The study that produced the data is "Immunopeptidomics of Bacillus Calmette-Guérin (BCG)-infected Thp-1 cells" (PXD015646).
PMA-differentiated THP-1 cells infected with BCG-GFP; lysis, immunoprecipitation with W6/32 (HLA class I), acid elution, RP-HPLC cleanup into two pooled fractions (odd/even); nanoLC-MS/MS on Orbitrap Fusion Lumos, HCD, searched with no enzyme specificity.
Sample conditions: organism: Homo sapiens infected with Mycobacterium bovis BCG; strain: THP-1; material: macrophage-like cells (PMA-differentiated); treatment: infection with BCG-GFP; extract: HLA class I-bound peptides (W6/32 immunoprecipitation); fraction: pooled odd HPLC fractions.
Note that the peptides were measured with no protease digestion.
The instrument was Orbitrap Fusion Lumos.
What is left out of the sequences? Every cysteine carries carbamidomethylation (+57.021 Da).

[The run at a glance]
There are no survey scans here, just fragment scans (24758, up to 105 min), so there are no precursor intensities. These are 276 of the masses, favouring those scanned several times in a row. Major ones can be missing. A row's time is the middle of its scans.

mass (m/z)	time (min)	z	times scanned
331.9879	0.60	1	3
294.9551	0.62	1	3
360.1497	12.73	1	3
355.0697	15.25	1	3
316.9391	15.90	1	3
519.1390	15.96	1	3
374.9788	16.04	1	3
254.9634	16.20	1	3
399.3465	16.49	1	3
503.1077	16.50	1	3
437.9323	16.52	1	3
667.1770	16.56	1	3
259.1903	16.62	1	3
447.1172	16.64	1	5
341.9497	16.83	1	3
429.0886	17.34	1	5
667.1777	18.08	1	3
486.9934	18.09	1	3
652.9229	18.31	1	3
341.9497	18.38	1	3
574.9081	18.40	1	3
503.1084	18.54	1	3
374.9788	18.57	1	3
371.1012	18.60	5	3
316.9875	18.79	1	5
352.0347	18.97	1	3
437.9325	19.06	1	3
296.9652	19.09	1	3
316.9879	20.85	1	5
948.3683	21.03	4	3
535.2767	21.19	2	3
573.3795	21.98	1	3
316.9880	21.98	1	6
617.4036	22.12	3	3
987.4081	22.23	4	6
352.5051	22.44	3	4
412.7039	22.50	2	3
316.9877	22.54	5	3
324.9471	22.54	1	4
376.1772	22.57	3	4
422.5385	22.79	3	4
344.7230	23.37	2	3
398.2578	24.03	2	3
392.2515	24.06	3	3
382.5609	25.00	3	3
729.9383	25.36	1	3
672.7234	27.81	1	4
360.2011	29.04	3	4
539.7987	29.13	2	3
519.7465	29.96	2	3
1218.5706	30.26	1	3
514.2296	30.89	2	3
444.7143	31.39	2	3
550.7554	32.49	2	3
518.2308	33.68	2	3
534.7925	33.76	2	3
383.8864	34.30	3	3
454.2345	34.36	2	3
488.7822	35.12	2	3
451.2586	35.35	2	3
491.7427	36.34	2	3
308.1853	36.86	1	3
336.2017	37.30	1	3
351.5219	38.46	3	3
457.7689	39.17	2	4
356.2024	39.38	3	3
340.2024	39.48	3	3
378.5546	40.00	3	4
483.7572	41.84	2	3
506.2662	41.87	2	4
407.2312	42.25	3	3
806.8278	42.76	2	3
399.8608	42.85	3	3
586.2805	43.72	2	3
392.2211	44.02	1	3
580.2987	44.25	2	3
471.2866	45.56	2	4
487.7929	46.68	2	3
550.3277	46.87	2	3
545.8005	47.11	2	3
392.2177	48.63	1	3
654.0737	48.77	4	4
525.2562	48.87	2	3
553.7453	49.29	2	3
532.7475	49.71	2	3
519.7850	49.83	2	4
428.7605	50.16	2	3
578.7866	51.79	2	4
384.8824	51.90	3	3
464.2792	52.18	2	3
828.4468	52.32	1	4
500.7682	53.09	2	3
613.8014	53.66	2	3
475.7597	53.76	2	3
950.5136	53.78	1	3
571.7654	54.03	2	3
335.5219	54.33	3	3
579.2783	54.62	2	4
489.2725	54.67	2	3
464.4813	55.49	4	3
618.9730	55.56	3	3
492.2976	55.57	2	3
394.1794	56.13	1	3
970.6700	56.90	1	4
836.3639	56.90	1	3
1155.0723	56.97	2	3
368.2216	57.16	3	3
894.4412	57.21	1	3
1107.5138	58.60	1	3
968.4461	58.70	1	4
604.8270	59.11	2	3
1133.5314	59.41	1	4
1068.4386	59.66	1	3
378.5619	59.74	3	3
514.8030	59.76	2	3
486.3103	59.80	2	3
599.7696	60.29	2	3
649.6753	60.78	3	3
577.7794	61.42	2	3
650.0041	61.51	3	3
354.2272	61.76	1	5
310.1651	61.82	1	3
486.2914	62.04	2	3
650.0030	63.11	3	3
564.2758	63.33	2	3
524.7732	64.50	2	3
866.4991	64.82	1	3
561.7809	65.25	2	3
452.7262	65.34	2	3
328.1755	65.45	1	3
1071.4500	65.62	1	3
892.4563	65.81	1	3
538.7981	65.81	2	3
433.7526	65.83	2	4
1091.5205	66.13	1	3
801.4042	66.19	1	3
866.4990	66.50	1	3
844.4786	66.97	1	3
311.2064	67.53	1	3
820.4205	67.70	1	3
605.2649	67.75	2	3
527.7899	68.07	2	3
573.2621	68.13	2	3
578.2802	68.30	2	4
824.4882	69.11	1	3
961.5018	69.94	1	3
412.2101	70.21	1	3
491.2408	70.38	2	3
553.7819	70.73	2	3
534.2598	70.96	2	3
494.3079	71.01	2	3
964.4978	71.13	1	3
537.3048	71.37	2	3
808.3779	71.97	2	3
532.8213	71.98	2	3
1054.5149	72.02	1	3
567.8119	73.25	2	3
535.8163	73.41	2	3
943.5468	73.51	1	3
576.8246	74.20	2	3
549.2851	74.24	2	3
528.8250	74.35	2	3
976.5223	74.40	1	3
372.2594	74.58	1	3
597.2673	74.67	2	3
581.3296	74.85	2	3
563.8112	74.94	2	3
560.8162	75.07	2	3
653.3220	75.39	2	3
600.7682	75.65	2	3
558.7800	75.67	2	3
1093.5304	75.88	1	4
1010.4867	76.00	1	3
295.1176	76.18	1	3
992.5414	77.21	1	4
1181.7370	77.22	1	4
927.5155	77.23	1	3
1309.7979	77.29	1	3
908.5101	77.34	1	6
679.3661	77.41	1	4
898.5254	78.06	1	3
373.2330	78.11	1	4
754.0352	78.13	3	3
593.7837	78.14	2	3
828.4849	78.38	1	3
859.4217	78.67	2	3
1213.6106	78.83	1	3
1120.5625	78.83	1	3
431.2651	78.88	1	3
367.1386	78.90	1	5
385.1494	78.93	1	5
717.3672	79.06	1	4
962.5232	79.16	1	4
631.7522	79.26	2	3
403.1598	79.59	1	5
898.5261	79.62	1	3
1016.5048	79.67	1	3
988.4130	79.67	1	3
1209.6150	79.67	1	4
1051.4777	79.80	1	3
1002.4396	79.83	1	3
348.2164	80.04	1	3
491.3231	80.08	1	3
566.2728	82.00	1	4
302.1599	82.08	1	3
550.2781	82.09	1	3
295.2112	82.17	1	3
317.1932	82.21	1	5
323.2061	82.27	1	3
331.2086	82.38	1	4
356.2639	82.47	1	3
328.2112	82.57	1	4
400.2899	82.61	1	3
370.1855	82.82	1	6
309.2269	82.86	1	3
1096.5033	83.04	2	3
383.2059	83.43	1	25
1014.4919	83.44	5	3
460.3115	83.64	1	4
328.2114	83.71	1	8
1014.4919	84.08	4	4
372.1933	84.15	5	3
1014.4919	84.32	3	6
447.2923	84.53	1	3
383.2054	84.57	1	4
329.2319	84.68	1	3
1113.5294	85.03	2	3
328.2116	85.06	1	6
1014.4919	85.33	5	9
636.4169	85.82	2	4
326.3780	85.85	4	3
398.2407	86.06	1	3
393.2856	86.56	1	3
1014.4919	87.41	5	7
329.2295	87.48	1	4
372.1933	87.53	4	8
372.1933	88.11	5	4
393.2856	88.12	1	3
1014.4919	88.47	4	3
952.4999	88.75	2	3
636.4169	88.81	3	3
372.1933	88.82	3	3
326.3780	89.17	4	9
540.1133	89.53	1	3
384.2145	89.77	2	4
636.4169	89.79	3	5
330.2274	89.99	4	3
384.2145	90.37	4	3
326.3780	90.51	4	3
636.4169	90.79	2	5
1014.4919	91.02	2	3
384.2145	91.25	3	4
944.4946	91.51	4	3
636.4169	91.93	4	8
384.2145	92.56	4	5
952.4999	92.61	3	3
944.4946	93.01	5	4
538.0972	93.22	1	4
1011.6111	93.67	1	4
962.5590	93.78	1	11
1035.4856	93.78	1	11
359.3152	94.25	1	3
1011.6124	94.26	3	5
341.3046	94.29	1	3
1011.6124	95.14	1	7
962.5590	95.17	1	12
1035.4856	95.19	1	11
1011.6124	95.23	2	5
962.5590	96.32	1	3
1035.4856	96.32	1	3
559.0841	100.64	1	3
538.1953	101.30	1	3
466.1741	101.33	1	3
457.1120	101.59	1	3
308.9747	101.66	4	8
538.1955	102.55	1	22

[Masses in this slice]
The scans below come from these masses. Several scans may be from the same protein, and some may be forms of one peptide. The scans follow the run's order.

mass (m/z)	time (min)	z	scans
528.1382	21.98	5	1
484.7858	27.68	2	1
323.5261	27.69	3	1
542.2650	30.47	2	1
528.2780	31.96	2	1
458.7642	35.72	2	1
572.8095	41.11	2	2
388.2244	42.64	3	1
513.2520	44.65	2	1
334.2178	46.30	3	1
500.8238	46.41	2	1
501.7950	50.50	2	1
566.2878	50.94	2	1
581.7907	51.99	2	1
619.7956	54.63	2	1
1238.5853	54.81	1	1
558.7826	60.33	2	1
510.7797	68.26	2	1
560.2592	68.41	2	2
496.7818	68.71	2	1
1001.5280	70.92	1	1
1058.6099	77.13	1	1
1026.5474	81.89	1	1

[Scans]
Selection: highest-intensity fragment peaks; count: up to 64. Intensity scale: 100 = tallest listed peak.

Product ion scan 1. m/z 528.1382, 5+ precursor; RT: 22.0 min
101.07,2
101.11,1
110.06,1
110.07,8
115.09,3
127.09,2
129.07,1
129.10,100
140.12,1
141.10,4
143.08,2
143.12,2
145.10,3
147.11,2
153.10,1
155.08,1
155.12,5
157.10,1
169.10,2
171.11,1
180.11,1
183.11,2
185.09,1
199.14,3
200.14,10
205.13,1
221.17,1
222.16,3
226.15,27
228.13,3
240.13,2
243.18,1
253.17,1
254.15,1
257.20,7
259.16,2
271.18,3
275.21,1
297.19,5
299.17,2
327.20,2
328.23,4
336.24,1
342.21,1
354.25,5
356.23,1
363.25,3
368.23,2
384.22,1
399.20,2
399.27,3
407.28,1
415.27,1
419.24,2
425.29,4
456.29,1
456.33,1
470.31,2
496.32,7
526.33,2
Suggested sequence: no reliable match

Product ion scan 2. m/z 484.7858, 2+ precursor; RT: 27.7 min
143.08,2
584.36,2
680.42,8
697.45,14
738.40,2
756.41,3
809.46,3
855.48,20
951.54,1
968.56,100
Suggested sequence: AEAPRGRVL (prob. 80%) / AAEPRGRVL (prob. 5%)
Two adjacent residues could be the other way round.
Fragment matches (top candidate): 680.42 = y6-NH3; 697.45 = y6; 738.40 = b7; 968.56 = prec

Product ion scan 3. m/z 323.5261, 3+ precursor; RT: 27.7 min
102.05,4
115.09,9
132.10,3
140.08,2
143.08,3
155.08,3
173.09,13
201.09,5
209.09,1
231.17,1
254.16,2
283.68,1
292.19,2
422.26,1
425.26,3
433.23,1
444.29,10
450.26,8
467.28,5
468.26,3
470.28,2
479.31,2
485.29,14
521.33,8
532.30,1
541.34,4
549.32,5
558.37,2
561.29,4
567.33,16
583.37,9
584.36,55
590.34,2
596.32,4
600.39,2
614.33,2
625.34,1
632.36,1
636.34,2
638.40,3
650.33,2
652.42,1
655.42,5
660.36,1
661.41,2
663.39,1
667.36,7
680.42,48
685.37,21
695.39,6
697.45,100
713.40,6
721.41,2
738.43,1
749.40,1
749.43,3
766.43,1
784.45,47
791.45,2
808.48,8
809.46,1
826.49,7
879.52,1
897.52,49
Suggested sequence: AEAPRGRVL (prob. 99%)
Fragment matches: 102.05 = immonium E; 132.10 = y1; 173.09 = a2; 201.09 = b2; 231.17 = y2; 254.16 = int PR; 292.19 = y5-NH3++; 444.29 = y4; 467.28 = int PRGR; 583.37 = y5-NH3; 600.39 = y5; 680.42 = y6-NH3; 697.45 = y6; 879.52 = y8-H2O; 897.52 = y8

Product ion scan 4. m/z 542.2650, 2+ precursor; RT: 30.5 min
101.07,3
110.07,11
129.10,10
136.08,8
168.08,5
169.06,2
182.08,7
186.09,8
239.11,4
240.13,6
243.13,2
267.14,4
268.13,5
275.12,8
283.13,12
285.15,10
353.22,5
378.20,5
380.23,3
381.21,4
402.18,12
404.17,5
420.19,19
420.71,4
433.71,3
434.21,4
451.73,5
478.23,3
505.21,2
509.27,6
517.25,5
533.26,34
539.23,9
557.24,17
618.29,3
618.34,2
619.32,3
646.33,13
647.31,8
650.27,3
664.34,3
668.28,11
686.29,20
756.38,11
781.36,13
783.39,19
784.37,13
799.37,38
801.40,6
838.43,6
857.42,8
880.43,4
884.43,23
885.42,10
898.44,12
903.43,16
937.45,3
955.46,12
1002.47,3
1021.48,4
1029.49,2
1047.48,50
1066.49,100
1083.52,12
Suggested sequence: QGVLEHHTY (prob. 99%)
Fragment matches: 101.07 = a1; 110.07 = immonium H; 136.08 = immonium Y; 168.08 = b2-H2O; 169.06 = b2-NH3; 182.08 = y1; 186.09 = b2; 239.11 = int HT; 243.13 = int LE; 267.14 = b3-H2O; 268.13 = b3-NH3; 275.12 = int HH; 283.13 = y2; 285.15 = b3; 380.23 = b4-H2O; 381.21 = b4-NH3; 402.18 = y3-H2O; 404.17 = int EHH; 420.19 = y3; 451.73 = b8++; 478.23 = y8++; 505.21 = int EHHT; 509.27 = b5-H2O; 517.25 = int LEHH; 533.26 = prec-H2O++; 539.23 = y4-H2O; 557.24 = y4; 646.33 = b6-H2O; 647.31 = b6-NH3; 664.34 = b6; 668.28 = y5-H2O; 686.29 = y5; 781.36 = y6-H2O; 783.39 = b7-H2O; 784.37 = b7-NH3; 799.37 = y6; 801.40 = b7; 880.43 = y7-H2O; 884.43 = b8-H2O; 885.42 = b8-NH3; 898.44 = y7; 937.45 = y8-H2O; 955.46 = y8; 1083.52 = prec

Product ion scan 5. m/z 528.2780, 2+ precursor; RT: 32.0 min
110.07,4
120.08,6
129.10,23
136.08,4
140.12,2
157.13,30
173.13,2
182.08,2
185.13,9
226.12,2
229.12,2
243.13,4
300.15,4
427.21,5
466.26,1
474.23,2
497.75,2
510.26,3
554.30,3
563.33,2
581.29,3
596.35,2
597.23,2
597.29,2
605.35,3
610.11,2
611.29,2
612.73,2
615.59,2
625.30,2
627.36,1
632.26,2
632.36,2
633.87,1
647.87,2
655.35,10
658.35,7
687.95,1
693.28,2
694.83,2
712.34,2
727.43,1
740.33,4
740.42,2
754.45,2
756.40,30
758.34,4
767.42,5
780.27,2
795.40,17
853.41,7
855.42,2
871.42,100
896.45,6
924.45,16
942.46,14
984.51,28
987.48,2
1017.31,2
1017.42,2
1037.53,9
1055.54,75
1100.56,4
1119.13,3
Suggested sequence: ALDTTRHEL (prob. 99%)
Fragment matches: 110.07 = immonium H; 157.13 = a2; 185.13 = b2; 229.12 = int LD; 243.13 = y2-H2O; 300.15 = b3; 427.21 = y7-H2O++; 474.23 = int DTTR; 554.30 = y4; 655.35 = y5; 658.35 = b6; 756.40 = y6; 767.42 = a7; 795.40 = b7; 853.41 = y7-H2O; 871.42 = y7; 896.45 = a8; 924.45 = b8; 984.51 = y8; 1055.54 = prec

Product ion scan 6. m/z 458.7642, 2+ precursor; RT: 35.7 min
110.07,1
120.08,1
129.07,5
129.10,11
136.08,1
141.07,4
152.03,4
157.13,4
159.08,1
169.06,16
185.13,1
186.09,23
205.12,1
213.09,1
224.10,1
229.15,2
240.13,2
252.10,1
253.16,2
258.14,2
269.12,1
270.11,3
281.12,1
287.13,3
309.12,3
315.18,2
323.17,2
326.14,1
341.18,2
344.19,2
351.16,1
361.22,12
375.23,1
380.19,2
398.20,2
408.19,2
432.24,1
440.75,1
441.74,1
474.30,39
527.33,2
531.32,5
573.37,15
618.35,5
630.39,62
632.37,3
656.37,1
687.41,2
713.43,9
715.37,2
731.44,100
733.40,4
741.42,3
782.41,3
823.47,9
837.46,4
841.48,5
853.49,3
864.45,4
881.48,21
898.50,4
Suggested sequence: GQTGVIRSV (prob. 99%)
Fragment matches: 141.07 = int TG-H2O; 159.08 = int TG; 169.06 = b2-NH3; 186.09 = b2; 205.12 = y2; 240.13 = int TGV-H2O; 258.14 = int TGV; 269.12 = b3-H2O; 270.11 = b3-NH3; 287.13 = b3; 326.14 = b4-H2O; 344.19 = y3-NH3; 361.22 = y3; 474.30 = y4; 573.37 = y5; 630.39 = y6; 713.43 = y7-H2O; 731.44 = y7; 782.41 = b8-NH3; 841.48 = y8-H2O

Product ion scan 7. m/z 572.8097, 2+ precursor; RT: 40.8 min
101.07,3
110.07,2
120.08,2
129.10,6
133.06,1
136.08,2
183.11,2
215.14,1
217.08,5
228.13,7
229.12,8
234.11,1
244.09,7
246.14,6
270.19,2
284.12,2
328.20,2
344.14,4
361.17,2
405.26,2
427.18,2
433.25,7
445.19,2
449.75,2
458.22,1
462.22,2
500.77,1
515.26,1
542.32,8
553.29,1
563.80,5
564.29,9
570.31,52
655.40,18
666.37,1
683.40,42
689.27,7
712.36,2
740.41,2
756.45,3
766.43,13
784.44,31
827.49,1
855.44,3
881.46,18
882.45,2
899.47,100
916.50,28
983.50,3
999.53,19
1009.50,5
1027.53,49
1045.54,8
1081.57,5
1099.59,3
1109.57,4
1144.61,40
Suggested sequence: RLYHITDQV (prob. 99%)
Fragment matches: 101.07 = immonium Q; 110.07 = immonium H; 136.08 = immonium Y; 215.14 = int IT; 217.08 = int TD; 228.13 = y2-H2O; 229.12 = y2-NH3; 244.09 = int DQ; 246.14 = y2; 270.19 = b2; 344.14 = y3-NH3; 361.17 = y3; 405.26 = a3; 433.25 = b3; 445.19 = y4-NH3; 458.22 = int ITDQ; 462.22 = y4; 515.26 = int YHIT; 542.32 = a4; 553.29 = b4-NH3; 563.80 = prec-H2O++; 564.29 = prec-NH3++; 570.31 = b4; 655.40 = a5; 666.37 = b5-NH3; 683.40 = b5; 712.36 = y6; 756.45 = a6; 766.43 = b6-H2O; 784.44 = b6; 881.46 = b7-H2O; 882.45 = b7-NH3; 899.47 = b7; 999.53 = a8; 1027.53 = b8; 1144.61 = prec

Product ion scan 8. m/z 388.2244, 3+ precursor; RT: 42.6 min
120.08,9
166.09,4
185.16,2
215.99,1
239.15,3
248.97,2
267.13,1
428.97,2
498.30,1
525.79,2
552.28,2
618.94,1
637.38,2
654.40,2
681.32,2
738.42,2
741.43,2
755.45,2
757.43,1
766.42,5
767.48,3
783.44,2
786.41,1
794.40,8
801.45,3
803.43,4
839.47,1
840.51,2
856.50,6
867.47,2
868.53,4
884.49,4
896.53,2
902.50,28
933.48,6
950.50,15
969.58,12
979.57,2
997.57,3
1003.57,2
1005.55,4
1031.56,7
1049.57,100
Suggested sequence: IVRLERETF (prob. 99%)
Fragment matches: 120.08 = immonium F; 166.09 = y1; 185.16 = a2; 267.13 = y2; 498.30 = int VRLE; 552.28 = y4; 681.32 = y5; 767.48 = b6; 794.40 = y6; 868.53 = a7; 896.53 = b7; 933.48 = y7-NH3; 950.50 = y7; 969.58 = a8; 979.57 = b8-H2O; 997.57 = b8; 1031.56 = y8-H2O; 1049.57 = y8

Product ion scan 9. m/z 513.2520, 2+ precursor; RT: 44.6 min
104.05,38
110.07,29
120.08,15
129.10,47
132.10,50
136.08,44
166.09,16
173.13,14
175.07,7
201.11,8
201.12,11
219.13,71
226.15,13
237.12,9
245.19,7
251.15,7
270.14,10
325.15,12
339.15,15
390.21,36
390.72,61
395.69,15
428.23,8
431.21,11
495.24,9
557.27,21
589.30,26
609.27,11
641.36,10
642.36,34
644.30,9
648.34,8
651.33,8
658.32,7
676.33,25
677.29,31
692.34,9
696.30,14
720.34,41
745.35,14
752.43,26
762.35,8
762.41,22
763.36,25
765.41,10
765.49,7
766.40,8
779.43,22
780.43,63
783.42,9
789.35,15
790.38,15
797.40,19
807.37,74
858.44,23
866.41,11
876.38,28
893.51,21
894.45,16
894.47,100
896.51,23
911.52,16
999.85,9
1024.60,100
Suggested sequence: MPKAEYSSL (prob. 99%)
Fragment matches: 104.05 = immonium M; 132.10 = y1; 136.08 = immonium Y; 201.11 = a2; 201.12 = y2-H2O; 219.13 = y2; 428.23 = b4; 557.27 = b5; 589.30 = int PKAEY; 676.33 = int PKAEYS; 692.34 = a6; 720.34 = b6; 789.35 = b7-H2O; 797.40 = y7; 807.37 = b7; 894.45 = y8

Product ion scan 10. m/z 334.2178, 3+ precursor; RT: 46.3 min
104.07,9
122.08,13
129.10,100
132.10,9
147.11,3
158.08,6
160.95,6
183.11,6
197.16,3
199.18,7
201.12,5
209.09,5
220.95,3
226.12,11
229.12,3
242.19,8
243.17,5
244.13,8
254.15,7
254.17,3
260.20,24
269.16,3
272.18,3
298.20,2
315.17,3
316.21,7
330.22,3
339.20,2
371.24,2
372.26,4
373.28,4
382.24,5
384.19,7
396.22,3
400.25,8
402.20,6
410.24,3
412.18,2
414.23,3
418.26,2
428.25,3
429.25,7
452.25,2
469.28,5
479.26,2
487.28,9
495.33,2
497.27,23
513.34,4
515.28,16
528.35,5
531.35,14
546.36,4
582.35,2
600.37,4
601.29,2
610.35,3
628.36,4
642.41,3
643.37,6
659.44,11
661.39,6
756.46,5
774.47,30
Suggested sequence: ILDKGTIKL (prob. 99%)
Fragment matches: 132.10 = y1; 199.18 = a2; 242.19 = y2-H2O; 243.17 = y2-NH3; 260.20 = y2; 330.22 = y6++; 373.28 = y3; 400.25 = int KGTI; 402.20 = int DKGT; 414.23 = int LDKG; 513.34 = y5-H2O; 531.35 = y5; 600.37 = a6; 610.35 = b6-H2O; 628.36 = b6; 642.41 = y6-NH3; 659.44 = y6; 756.46 = y7-H2O; 774.47 = y7

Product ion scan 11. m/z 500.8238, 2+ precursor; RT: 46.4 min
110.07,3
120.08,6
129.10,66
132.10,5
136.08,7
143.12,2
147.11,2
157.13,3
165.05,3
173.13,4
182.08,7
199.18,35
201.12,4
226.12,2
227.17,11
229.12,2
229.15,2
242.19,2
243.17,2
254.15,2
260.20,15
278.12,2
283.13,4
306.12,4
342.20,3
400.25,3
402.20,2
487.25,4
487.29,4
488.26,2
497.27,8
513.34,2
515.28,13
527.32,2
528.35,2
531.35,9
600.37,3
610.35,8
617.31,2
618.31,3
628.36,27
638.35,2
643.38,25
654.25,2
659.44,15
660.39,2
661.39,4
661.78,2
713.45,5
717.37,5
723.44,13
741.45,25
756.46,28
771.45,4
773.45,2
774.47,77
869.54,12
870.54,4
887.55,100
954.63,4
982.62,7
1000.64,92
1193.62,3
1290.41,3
The same neutral mass as scan 10, at another charge and at about the same time. Shared peaks include that scan's b6, y1, y2, y5, y6 and y7.
Suggested sequence: ILDKGTIKL (prob. 99%)
Fragment matches: 132.10 = y1; 199.18 = a2; 201.12 = int LD-CO; 227.17 = b2; 229.12 = int LD; 229.15 = y4-NH3++; 242.19 = y2-H2O; 243.17 = y2-NH3; 260.20 = y2; 342.20 = b3; 400.25 = int KGTI; 402.20 = int DKGT; 513.34 = y5-H2O; 527.32 = b5; 531.35 = y5; 600.37 = a6; 610.35 = b6-H2O; 628.36 = b6; 659.44 = y6; 713.45 = a7; 723.44 = b7-H2O; 741.45 = b7; 756.46 = y7-H2O; 774.47 = y7; 869.54 = b8; 887.55 = y8; 1000.64 = prec

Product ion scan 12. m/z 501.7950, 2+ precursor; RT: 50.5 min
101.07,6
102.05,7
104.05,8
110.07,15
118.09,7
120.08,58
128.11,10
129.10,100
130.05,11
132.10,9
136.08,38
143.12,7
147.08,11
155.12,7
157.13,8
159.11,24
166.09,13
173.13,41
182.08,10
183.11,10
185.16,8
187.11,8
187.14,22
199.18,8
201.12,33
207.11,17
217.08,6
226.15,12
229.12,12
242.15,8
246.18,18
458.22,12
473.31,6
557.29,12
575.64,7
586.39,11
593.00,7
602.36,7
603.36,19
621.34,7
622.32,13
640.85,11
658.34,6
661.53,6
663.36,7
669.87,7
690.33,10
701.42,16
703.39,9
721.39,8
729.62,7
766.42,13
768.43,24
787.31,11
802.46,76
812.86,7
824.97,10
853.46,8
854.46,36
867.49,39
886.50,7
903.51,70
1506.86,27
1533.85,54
Suggested sequence: VTTDIQVKV (prob. 99%)
Fragment matches: 101.07 = immonium Q; 118.09 = y1; 173.13 = a2; 183.11 = b2-H2O; 201.12 = b2; 246.18 = y2; 458.22 = int TDIQ; 473.31 = y4; 586.39 = y5; 658.34 = b6; 701.42 = y6; 802.46 = y7; 867.49 = b8-H2O; 903.51 = y8

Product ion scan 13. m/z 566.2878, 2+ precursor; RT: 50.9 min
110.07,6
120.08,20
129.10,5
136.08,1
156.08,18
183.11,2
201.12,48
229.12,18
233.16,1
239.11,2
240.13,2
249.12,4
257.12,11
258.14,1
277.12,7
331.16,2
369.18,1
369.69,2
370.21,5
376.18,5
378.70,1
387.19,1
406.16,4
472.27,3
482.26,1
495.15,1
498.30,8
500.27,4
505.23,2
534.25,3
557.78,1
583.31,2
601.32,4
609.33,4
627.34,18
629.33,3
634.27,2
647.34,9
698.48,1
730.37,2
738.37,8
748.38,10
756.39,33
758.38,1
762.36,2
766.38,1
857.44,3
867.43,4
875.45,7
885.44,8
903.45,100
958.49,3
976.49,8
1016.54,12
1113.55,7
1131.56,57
Suggested sequence: DLFEEKITH (prob. 99%)
Fragment matches: 110.07 = immonium H; 120.08 = immonium F; 156.08 = y1; 201.12 = a2; 229.12 = b2; 239.11 = y2-H2O; 240.13 = int EK-H2O; 249.12 = int FE-CO; 257.12 = y2; 258.14 = int EK; 277.12 = int FE; 369.18 = int EEK-H2O; 369.69 = y6-H2O++; 370.21 = y3; 376.18 = b3; 378.70 = y6++; 387.19 = int EEK; 406.16 = int FEE; 472.27 = int EKIT; 498.30 = y4; 500.27 = int EEKI; 505.23 = b4; 534.25 = int FEEK; 557.78 = prec-NH3++; 609.33 = y5-H2O; 627.34 = y5; 634.27 = b5; 738.37 = y6-H2O; 756.39 = y6; 762.36 = b6; 857.44 = b7-H2O; 875.45 = b7; 885.44 = y7-H2O; 903.45 = y7; 958.49 = b8-H2O; 976.49 = b8; 1016.54 = y8; 1131.56 = prec

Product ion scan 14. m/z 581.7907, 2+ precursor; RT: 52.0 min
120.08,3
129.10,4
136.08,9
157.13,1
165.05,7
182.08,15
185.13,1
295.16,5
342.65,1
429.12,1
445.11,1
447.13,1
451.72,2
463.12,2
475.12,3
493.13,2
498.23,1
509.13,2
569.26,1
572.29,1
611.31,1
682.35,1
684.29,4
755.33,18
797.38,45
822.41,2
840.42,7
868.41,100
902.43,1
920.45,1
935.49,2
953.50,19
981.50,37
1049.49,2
Suggested sequence: LPRDEADALY (prob. 99%)
Fragment matches: 136.08 = immonium Y; 157.13 = int AL-CO; 182.08 = y1; 185.13 = int AL; 295.16 = y2; 498.23 = int PRDE; 569.26 = int PRDEA; 611.31 = b5; 682.35 = b6; 684.29 = int PRDEAD; 797.38 = b7; 840.42 = a8; 868.41 = b8; 953.50 = a9; 981.50 = b9; 1049.49 = y9

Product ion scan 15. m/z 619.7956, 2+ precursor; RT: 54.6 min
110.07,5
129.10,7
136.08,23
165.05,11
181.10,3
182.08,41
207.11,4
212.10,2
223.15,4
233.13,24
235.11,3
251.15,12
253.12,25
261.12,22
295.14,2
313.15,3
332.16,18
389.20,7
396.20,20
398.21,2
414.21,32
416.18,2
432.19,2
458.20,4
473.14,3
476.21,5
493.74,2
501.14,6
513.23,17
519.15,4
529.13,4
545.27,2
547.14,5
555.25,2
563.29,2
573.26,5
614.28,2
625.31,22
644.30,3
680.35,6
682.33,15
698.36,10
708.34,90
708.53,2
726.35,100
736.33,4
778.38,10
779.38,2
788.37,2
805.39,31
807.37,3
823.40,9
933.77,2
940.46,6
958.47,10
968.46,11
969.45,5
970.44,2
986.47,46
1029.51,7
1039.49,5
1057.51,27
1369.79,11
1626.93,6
Suggested sequence: HLYPNTPYAY (prob. 99%)
Fragment matches: 110.07 = immonium H; 136.08 = immonium Y; 182.08 = y1; 212.10 = int PN; 223.15 = a2; 233.13 = int YP-CO; 235.11 = y2-H2O; 251.15 = b2; 253.12 = y2; 261.12 = int YP; 295.14 = int PNT-H2O; 313.15 = int PNT; 332.16 = int PYA; 396.20 = b3-H2O; 414.21 = b3; 416.18 = y3; 476.21 = int YPNT; 493.74 = b8++; 513.23 = y4; 573.26 = int PNTPY; 614.28 = y5; 625.31 = b5; 644.30 = int PNTPYA; 698.36 = a6; 708.34 = b6-H2O; 726.35 = b6; 805.39 = b7-H2O; 807.37 = y7-H2O; 823.40 = b7; 958.47 = a8; 968.46 = b8-H2O; 969.45 = b8-NH3; 986.47 = b8; 1029.51 = a9; 1039.49 = b9-H2O; 1057.51 = b9

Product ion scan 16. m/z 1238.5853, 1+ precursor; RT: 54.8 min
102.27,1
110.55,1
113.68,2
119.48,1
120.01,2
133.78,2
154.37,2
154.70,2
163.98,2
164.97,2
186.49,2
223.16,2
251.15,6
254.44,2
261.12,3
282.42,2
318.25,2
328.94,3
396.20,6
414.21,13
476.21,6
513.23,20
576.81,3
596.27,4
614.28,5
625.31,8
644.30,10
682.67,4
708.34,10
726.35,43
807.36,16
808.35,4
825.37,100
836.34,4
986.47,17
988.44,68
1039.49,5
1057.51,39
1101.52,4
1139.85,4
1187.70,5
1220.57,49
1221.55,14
The same neutral mass as scan 15, at another charge and at about the same time. Recurring here: scan 15's b2, b3, b5, b6, b8, b9, y4 and y5.
Suggested sequence: HLYPNTPYAY (prob. 99%)
Fragment matches: 223.16 = a2; 251.15 = b2; 261.12 = int YP; 414.21 = b3; 476.21 = int YPNT; 513.23 = y4; 596.27 = y5-H2O; 614.28 = y5; 625.31 = b5; 644.30 = int PNTPYA; 708.34 = b6-H2O; 726.35 = b6; 807.36 = y7-H2O; 808.35 = y7-NH3; 825.37 = y7; 986.47 = b8; 988.44 = y8; 1039.49 = b9-H2O; 1057.51 = b9; 1101.52 = y9; 1220.57 = prec-H2O; 1221.55 = prec-NH3

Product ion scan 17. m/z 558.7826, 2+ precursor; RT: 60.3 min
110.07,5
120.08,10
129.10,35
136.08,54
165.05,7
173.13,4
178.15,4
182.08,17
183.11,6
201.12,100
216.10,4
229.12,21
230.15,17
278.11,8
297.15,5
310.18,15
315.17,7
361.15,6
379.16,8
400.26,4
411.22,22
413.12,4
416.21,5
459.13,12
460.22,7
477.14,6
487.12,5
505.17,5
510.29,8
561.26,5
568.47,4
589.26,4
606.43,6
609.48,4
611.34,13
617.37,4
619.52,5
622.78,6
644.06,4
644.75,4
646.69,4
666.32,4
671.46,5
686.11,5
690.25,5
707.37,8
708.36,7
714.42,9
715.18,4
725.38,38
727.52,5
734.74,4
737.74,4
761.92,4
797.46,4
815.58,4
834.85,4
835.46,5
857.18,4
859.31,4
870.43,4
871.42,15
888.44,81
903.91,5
Suggested sequence: DLYNTVTKY (prob. 99%)
Fragment matches: 136.08 = immonium Y; 182.08 = y1; 201.12 = a2; 216.10 = int NT; 229.12 = b2; 230.15 = int TK; 278.11 = int YN; 297.15 = int NTV-H2O; 310.18 = y2; 315.17 = int NTV; 361.15 = int YNT-H2O; 379.16 = int YNT; 411.22 = y3; 416.21 = int NTVT; 510.29 = y4; 589.26 = b5-H2O; 611.34 = y5; 707.37 = y6-H2O; 708.36 = y6-NH3; 725.38 = y6; 870.43 = y7-H2O; 871.42 = y7-NH3; 888.44 = y7

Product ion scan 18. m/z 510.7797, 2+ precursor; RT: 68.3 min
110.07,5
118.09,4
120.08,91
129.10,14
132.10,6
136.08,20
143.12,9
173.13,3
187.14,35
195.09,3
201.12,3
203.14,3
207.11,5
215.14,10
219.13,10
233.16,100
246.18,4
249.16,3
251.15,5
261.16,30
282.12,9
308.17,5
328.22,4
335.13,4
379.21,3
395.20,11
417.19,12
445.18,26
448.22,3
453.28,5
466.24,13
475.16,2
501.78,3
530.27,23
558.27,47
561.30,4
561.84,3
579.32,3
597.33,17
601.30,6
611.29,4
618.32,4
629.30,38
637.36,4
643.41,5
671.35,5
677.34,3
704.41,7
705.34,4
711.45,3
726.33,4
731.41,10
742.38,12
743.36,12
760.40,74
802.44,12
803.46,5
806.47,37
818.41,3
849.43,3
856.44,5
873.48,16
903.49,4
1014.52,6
Suggested sequence: FLYSGHLAL (prob. 99%)
Fragment matches: 110.07 = immonium H; 120.08 = immonium F; 132.10 = y1; 136.08 = immonium Y; 195.09 = int GH; 203.14 = y2; 233.16 = a2; 251.15 = int HL; 261.16 = b2; 282.12 = int SGH; 308.17 = int GHL; 379.21 = int GHLA; 395.20 = int SGHL; 445.18 = int YSGH; 453.28 = y4; 579.32 = y6-H2O; 597.33 = y6; 677.34 = a6; 705.34 = b6; 742.38 = y7-H2O; 760.40 = y7; 818.41 = b7; 873.48 = y8

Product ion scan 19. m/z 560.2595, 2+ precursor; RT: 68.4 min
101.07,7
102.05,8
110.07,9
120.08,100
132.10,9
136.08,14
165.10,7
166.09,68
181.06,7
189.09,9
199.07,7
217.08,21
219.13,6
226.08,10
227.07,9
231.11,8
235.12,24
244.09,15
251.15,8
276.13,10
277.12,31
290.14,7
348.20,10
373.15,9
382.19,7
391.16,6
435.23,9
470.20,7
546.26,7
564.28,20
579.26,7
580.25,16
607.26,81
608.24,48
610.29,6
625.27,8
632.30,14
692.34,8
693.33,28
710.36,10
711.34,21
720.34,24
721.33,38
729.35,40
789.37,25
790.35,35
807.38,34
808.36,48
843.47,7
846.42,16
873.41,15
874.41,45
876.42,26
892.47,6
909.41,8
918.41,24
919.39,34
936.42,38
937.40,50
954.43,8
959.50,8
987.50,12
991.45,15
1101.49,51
Suggested sequence: QDFPHISEF (prob. 99%)
Fragment matches: 101.07 = a1; 102.05 = immonium E; 110.07 = immonium H; 120.08 = immonium F; 166.09 = y1; 189.09 = int SE-CO; 199.07 = int SE-H2O; 217.08 = int SE; 226.08 = b2-H2O; 227.07 = b2-NH3; 235.12 = int PH; 244.09 = b2; 251.15 = int HI; 277.12 = y2-H2O; 348.20 = int PHI; 373.15 = b3-H2O; 382.19 = int FPH; 391.16 = b3; 435.23 = int PHIS; 470.20 = b4-H2O; 564.28 = int PHISE; 607.26 = b5-H2O; 608.24 = b5-NH3; 625.27 = b5; 632.30 = y5; 711.34 = y6-H2O; 720.34 = b6-H2O; 721.33 = b6-NH3; 729.35 = y6; 808.36 = b7-NH3; 876.42 = y7; 936.42 = b8-H2O; 937.40 = b8-NH3; 954.43 = b8; 991.45 = y8

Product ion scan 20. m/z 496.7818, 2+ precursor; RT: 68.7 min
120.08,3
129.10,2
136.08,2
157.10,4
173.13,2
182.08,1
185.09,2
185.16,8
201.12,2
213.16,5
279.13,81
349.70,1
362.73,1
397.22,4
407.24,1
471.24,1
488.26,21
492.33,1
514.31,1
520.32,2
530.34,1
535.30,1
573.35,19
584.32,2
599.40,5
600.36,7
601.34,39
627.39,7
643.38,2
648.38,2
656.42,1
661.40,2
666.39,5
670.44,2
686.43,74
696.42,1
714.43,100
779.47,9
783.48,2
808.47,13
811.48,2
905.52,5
Suggested sequence: SPFRIIPY (prob. 99%)
Fragment matches: 120.08 = immonium F; 136.08 = immonium Y; 157.10 = a2; 182.08 = y1; 185.09 = b2; 279.13 = y2; 471.24 = b4-NH3; 488.26 = b4; 514.31 = int PFRI; 530.34 = int FRII; 573.35 = a5; 584.32 = b5-NH3; 601.34 = b5; 627.39 = int PFRII; 661.40 = y5; 686.43 = a6; 696.42 = b6-H2O; 714.43 = b6; 783.48 = a7; 808.47 = y6; 811.48 = b7; 905.52 = y7

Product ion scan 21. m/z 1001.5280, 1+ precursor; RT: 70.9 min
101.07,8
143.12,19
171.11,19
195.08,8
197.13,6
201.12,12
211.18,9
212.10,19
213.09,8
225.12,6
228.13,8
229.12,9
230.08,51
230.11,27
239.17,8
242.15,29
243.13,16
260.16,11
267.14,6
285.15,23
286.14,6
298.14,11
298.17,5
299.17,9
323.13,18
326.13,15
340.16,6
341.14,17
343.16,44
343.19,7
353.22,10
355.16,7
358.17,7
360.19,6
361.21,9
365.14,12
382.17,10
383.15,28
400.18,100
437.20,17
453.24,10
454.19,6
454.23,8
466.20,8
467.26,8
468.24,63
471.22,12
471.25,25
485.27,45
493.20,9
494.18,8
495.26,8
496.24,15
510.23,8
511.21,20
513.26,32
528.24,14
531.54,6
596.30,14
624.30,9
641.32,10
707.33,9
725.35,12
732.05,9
Suggested sequence: GLNDLQTQL (prob. 99%)
Fragment matches: 101.07 = immonium Q; 143.12 = a2; 171.11 = b2; 242.15 = y2-H2O; 260.16 = y2; 285.15 = b3; 340.16 = int QTQ-H2O; 343.16 = int LND; 343.19 = y3-H2O; 358.17 = int QTQ; 361.21 = y3; 382.17 = b4-H2O; 383.15 = b4-NH3; 400.18 = b4; 471.22 = int NDLQ; 471.25 = y4-H2O; 485.27 = a5; 495.26 = b5-H2O; 496.24 = b5-NH3; 513.26 = b5; 624.30 = b6-NH3; 641.32 = b6; 725.35 = b7-NH3

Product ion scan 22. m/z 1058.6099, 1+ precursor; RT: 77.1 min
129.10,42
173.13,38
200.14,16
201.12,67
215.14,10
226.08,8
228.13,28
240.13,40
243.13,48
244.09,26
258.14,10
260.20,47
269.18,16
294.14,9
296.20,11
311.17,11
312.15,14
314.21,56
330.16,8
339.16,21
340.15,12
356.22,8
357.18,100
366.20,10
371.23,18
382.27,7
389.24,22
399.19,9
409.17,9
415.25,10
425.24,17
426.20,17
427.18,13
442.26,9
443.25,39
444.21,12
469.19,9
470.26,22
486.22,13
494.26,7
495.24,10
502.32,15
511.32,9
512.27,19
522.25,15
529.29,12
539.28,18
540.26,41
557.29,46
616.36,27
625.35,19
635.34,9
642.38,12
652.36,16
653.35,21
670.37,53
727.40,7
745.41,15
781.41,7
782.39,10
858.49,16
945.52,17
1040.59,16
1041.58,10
Suggested sequence: SLLENLEKI (prob. 60%) / LSLENLEKI (prob. 30%)
More than one peptide fits the precursor and some of the fragments.
Fragment matches (top candidate): 173.13 = a2; 200.14 = int NL-CO; 201.12 = b2; 215.14 = int LE-CO; 226.08 = int EN-H2O; 228.13 = int NL; 240.13 = int EK-H2O; 243.13 = int LE; 244.09 = int EN; 258.14 = int EK; 260.20 = y2; 314.21 = b3; 339.16 = int LEN-H2O; 356.22 = int LLE; 357.18 = int LEN; 371.23 = y3-H2O; 389.24 = y3; 415.25 = a4; 425.24 = b4-H2O; 443.25 = b4; 470.26 = int LLEN; 486.22 = int ENLE; 502.32 = y4; 529.29 = a5; 539.28 = b5-H2O; 540.26 = b5-NH3; 557.29 = b5; 616.36 = y5; 642.38 = a6; 652.36 = b6-H2O; 653.35 = b6-NH3; 670.37 = b6; 727.40 = y6-H2O; 745.41 = y6; 781.41 = b7-H2O; 782.39 = b7-NH3; 858.49 = y7; 1040.59 = prec-H2O; 1041.58 = prec-NH3

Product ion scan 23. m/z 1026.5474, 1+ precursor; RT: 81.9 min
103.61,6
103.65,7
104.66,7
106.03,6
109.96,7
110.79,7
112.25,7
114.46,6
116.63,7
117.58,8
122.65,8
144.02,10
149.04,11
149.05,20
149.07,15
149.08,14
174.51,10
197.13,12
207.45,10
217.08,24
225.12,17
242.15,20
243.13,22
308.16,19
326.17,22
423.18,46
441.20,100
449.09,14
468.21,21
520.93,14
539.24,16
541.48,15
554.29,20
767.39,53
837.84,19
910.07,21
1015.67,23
Suggested sequence: [-17.0265]-QLTDLNVQL (prob. 99%)
Fragment matches: 197.13 = a2; 217.08 = int TD; 225.12 = b2; 242.15 = y2-H2O; 326.17 = b3; 423.18 = b4-H2O; 441.20 = b4; 554.29 = b5; 767.39 = b7

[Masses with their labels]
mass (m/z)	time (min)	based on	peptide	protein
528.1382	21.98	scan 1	unknown	-
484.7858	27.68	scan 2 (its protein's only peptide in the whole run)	AEAPRGRVL (uncertain)	EXOC3L4, if the peptide is right (rests on one peptide)
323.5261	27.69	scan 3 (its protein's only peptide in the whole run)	AEAPRGRVL	EXOC3L4 (rests on one peptide)
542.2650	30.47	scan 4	QGVLEHHTY	GPAA1
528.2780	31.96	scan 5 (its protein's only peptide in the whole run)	ALDTTRHEL	HAUS8 (rests on one peptide)
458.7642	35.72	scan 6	GQTGVIRSV	SUPT5H
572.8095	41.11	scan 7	RLYHITDQV	B3GNT2
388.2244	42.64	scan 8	IVRLERETF	SUPT5H
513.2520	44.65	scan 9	MPKAEYSSL	DDX60
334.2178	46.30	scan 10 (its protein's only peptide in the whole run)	ILDKGTIKL	CPAMD8 (rests on one peptide)
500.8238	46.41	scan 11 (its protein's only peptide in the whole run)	ILDKGTIKL	CPAMD8 (rests on one peptide)
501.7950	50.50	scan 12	VTTDIQVKV	SUPT5H
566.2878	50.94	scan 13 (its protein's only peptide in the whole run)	DLFEEKITH	GNAI2 (rests on one peptide)
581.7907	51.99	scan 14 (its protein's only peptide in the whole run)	LPRDEADALY	APOL3 (rests on one peptide)
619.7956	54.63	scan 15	HLYPNTPYAY	APEX1
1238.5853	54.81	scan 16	HLYPNTPYAY	APEX1
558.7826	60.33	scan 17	DLYNTVTKY	CACNA2D4
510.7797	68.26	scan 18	FLYSGHLAL	B3GNT2
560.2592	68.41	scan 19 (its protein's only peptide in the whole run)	QDFPHISEF	TOX2 (rests on one peptide)
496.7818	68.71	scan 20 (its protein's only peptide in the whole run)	SPFRIIPY	PER3 (rests on one peptide)
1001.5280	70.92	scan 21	GLNDLQTQL	DDX60
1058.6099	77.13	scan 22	SLLENLEKI (uncertain)	HNRNPC (or a close relative), if the peptide is right
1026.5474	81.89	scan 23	[-17.0265]-QLTDLNVQL	GOLGA4

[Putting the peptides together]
- Scans 6, 8 and 12: 3 peptides of Transcription elongation factor SPT5 (SUPT5H, O00267, Homo sapiens). These scans cover residues 550-558, 980-988 and 999-1007 of its 1087 residues.
- Scans 7 and 18: 2 peptides of N-acetyllactosaminide beta-1,3-N-acetylglucosaminyltransferase 2 (B3GNT2, Q9NY97, Homo sapiens). These scans cover residues 309-326 of its 397 residues.
- Scans 9 and 21: 2 peptides of Probable ATP-dependent RNA helicase DDX60 (DDX60, Q8IY21, Homo sapiens). These scans cover residues 21-29 and 149-157 of its 1712 residues.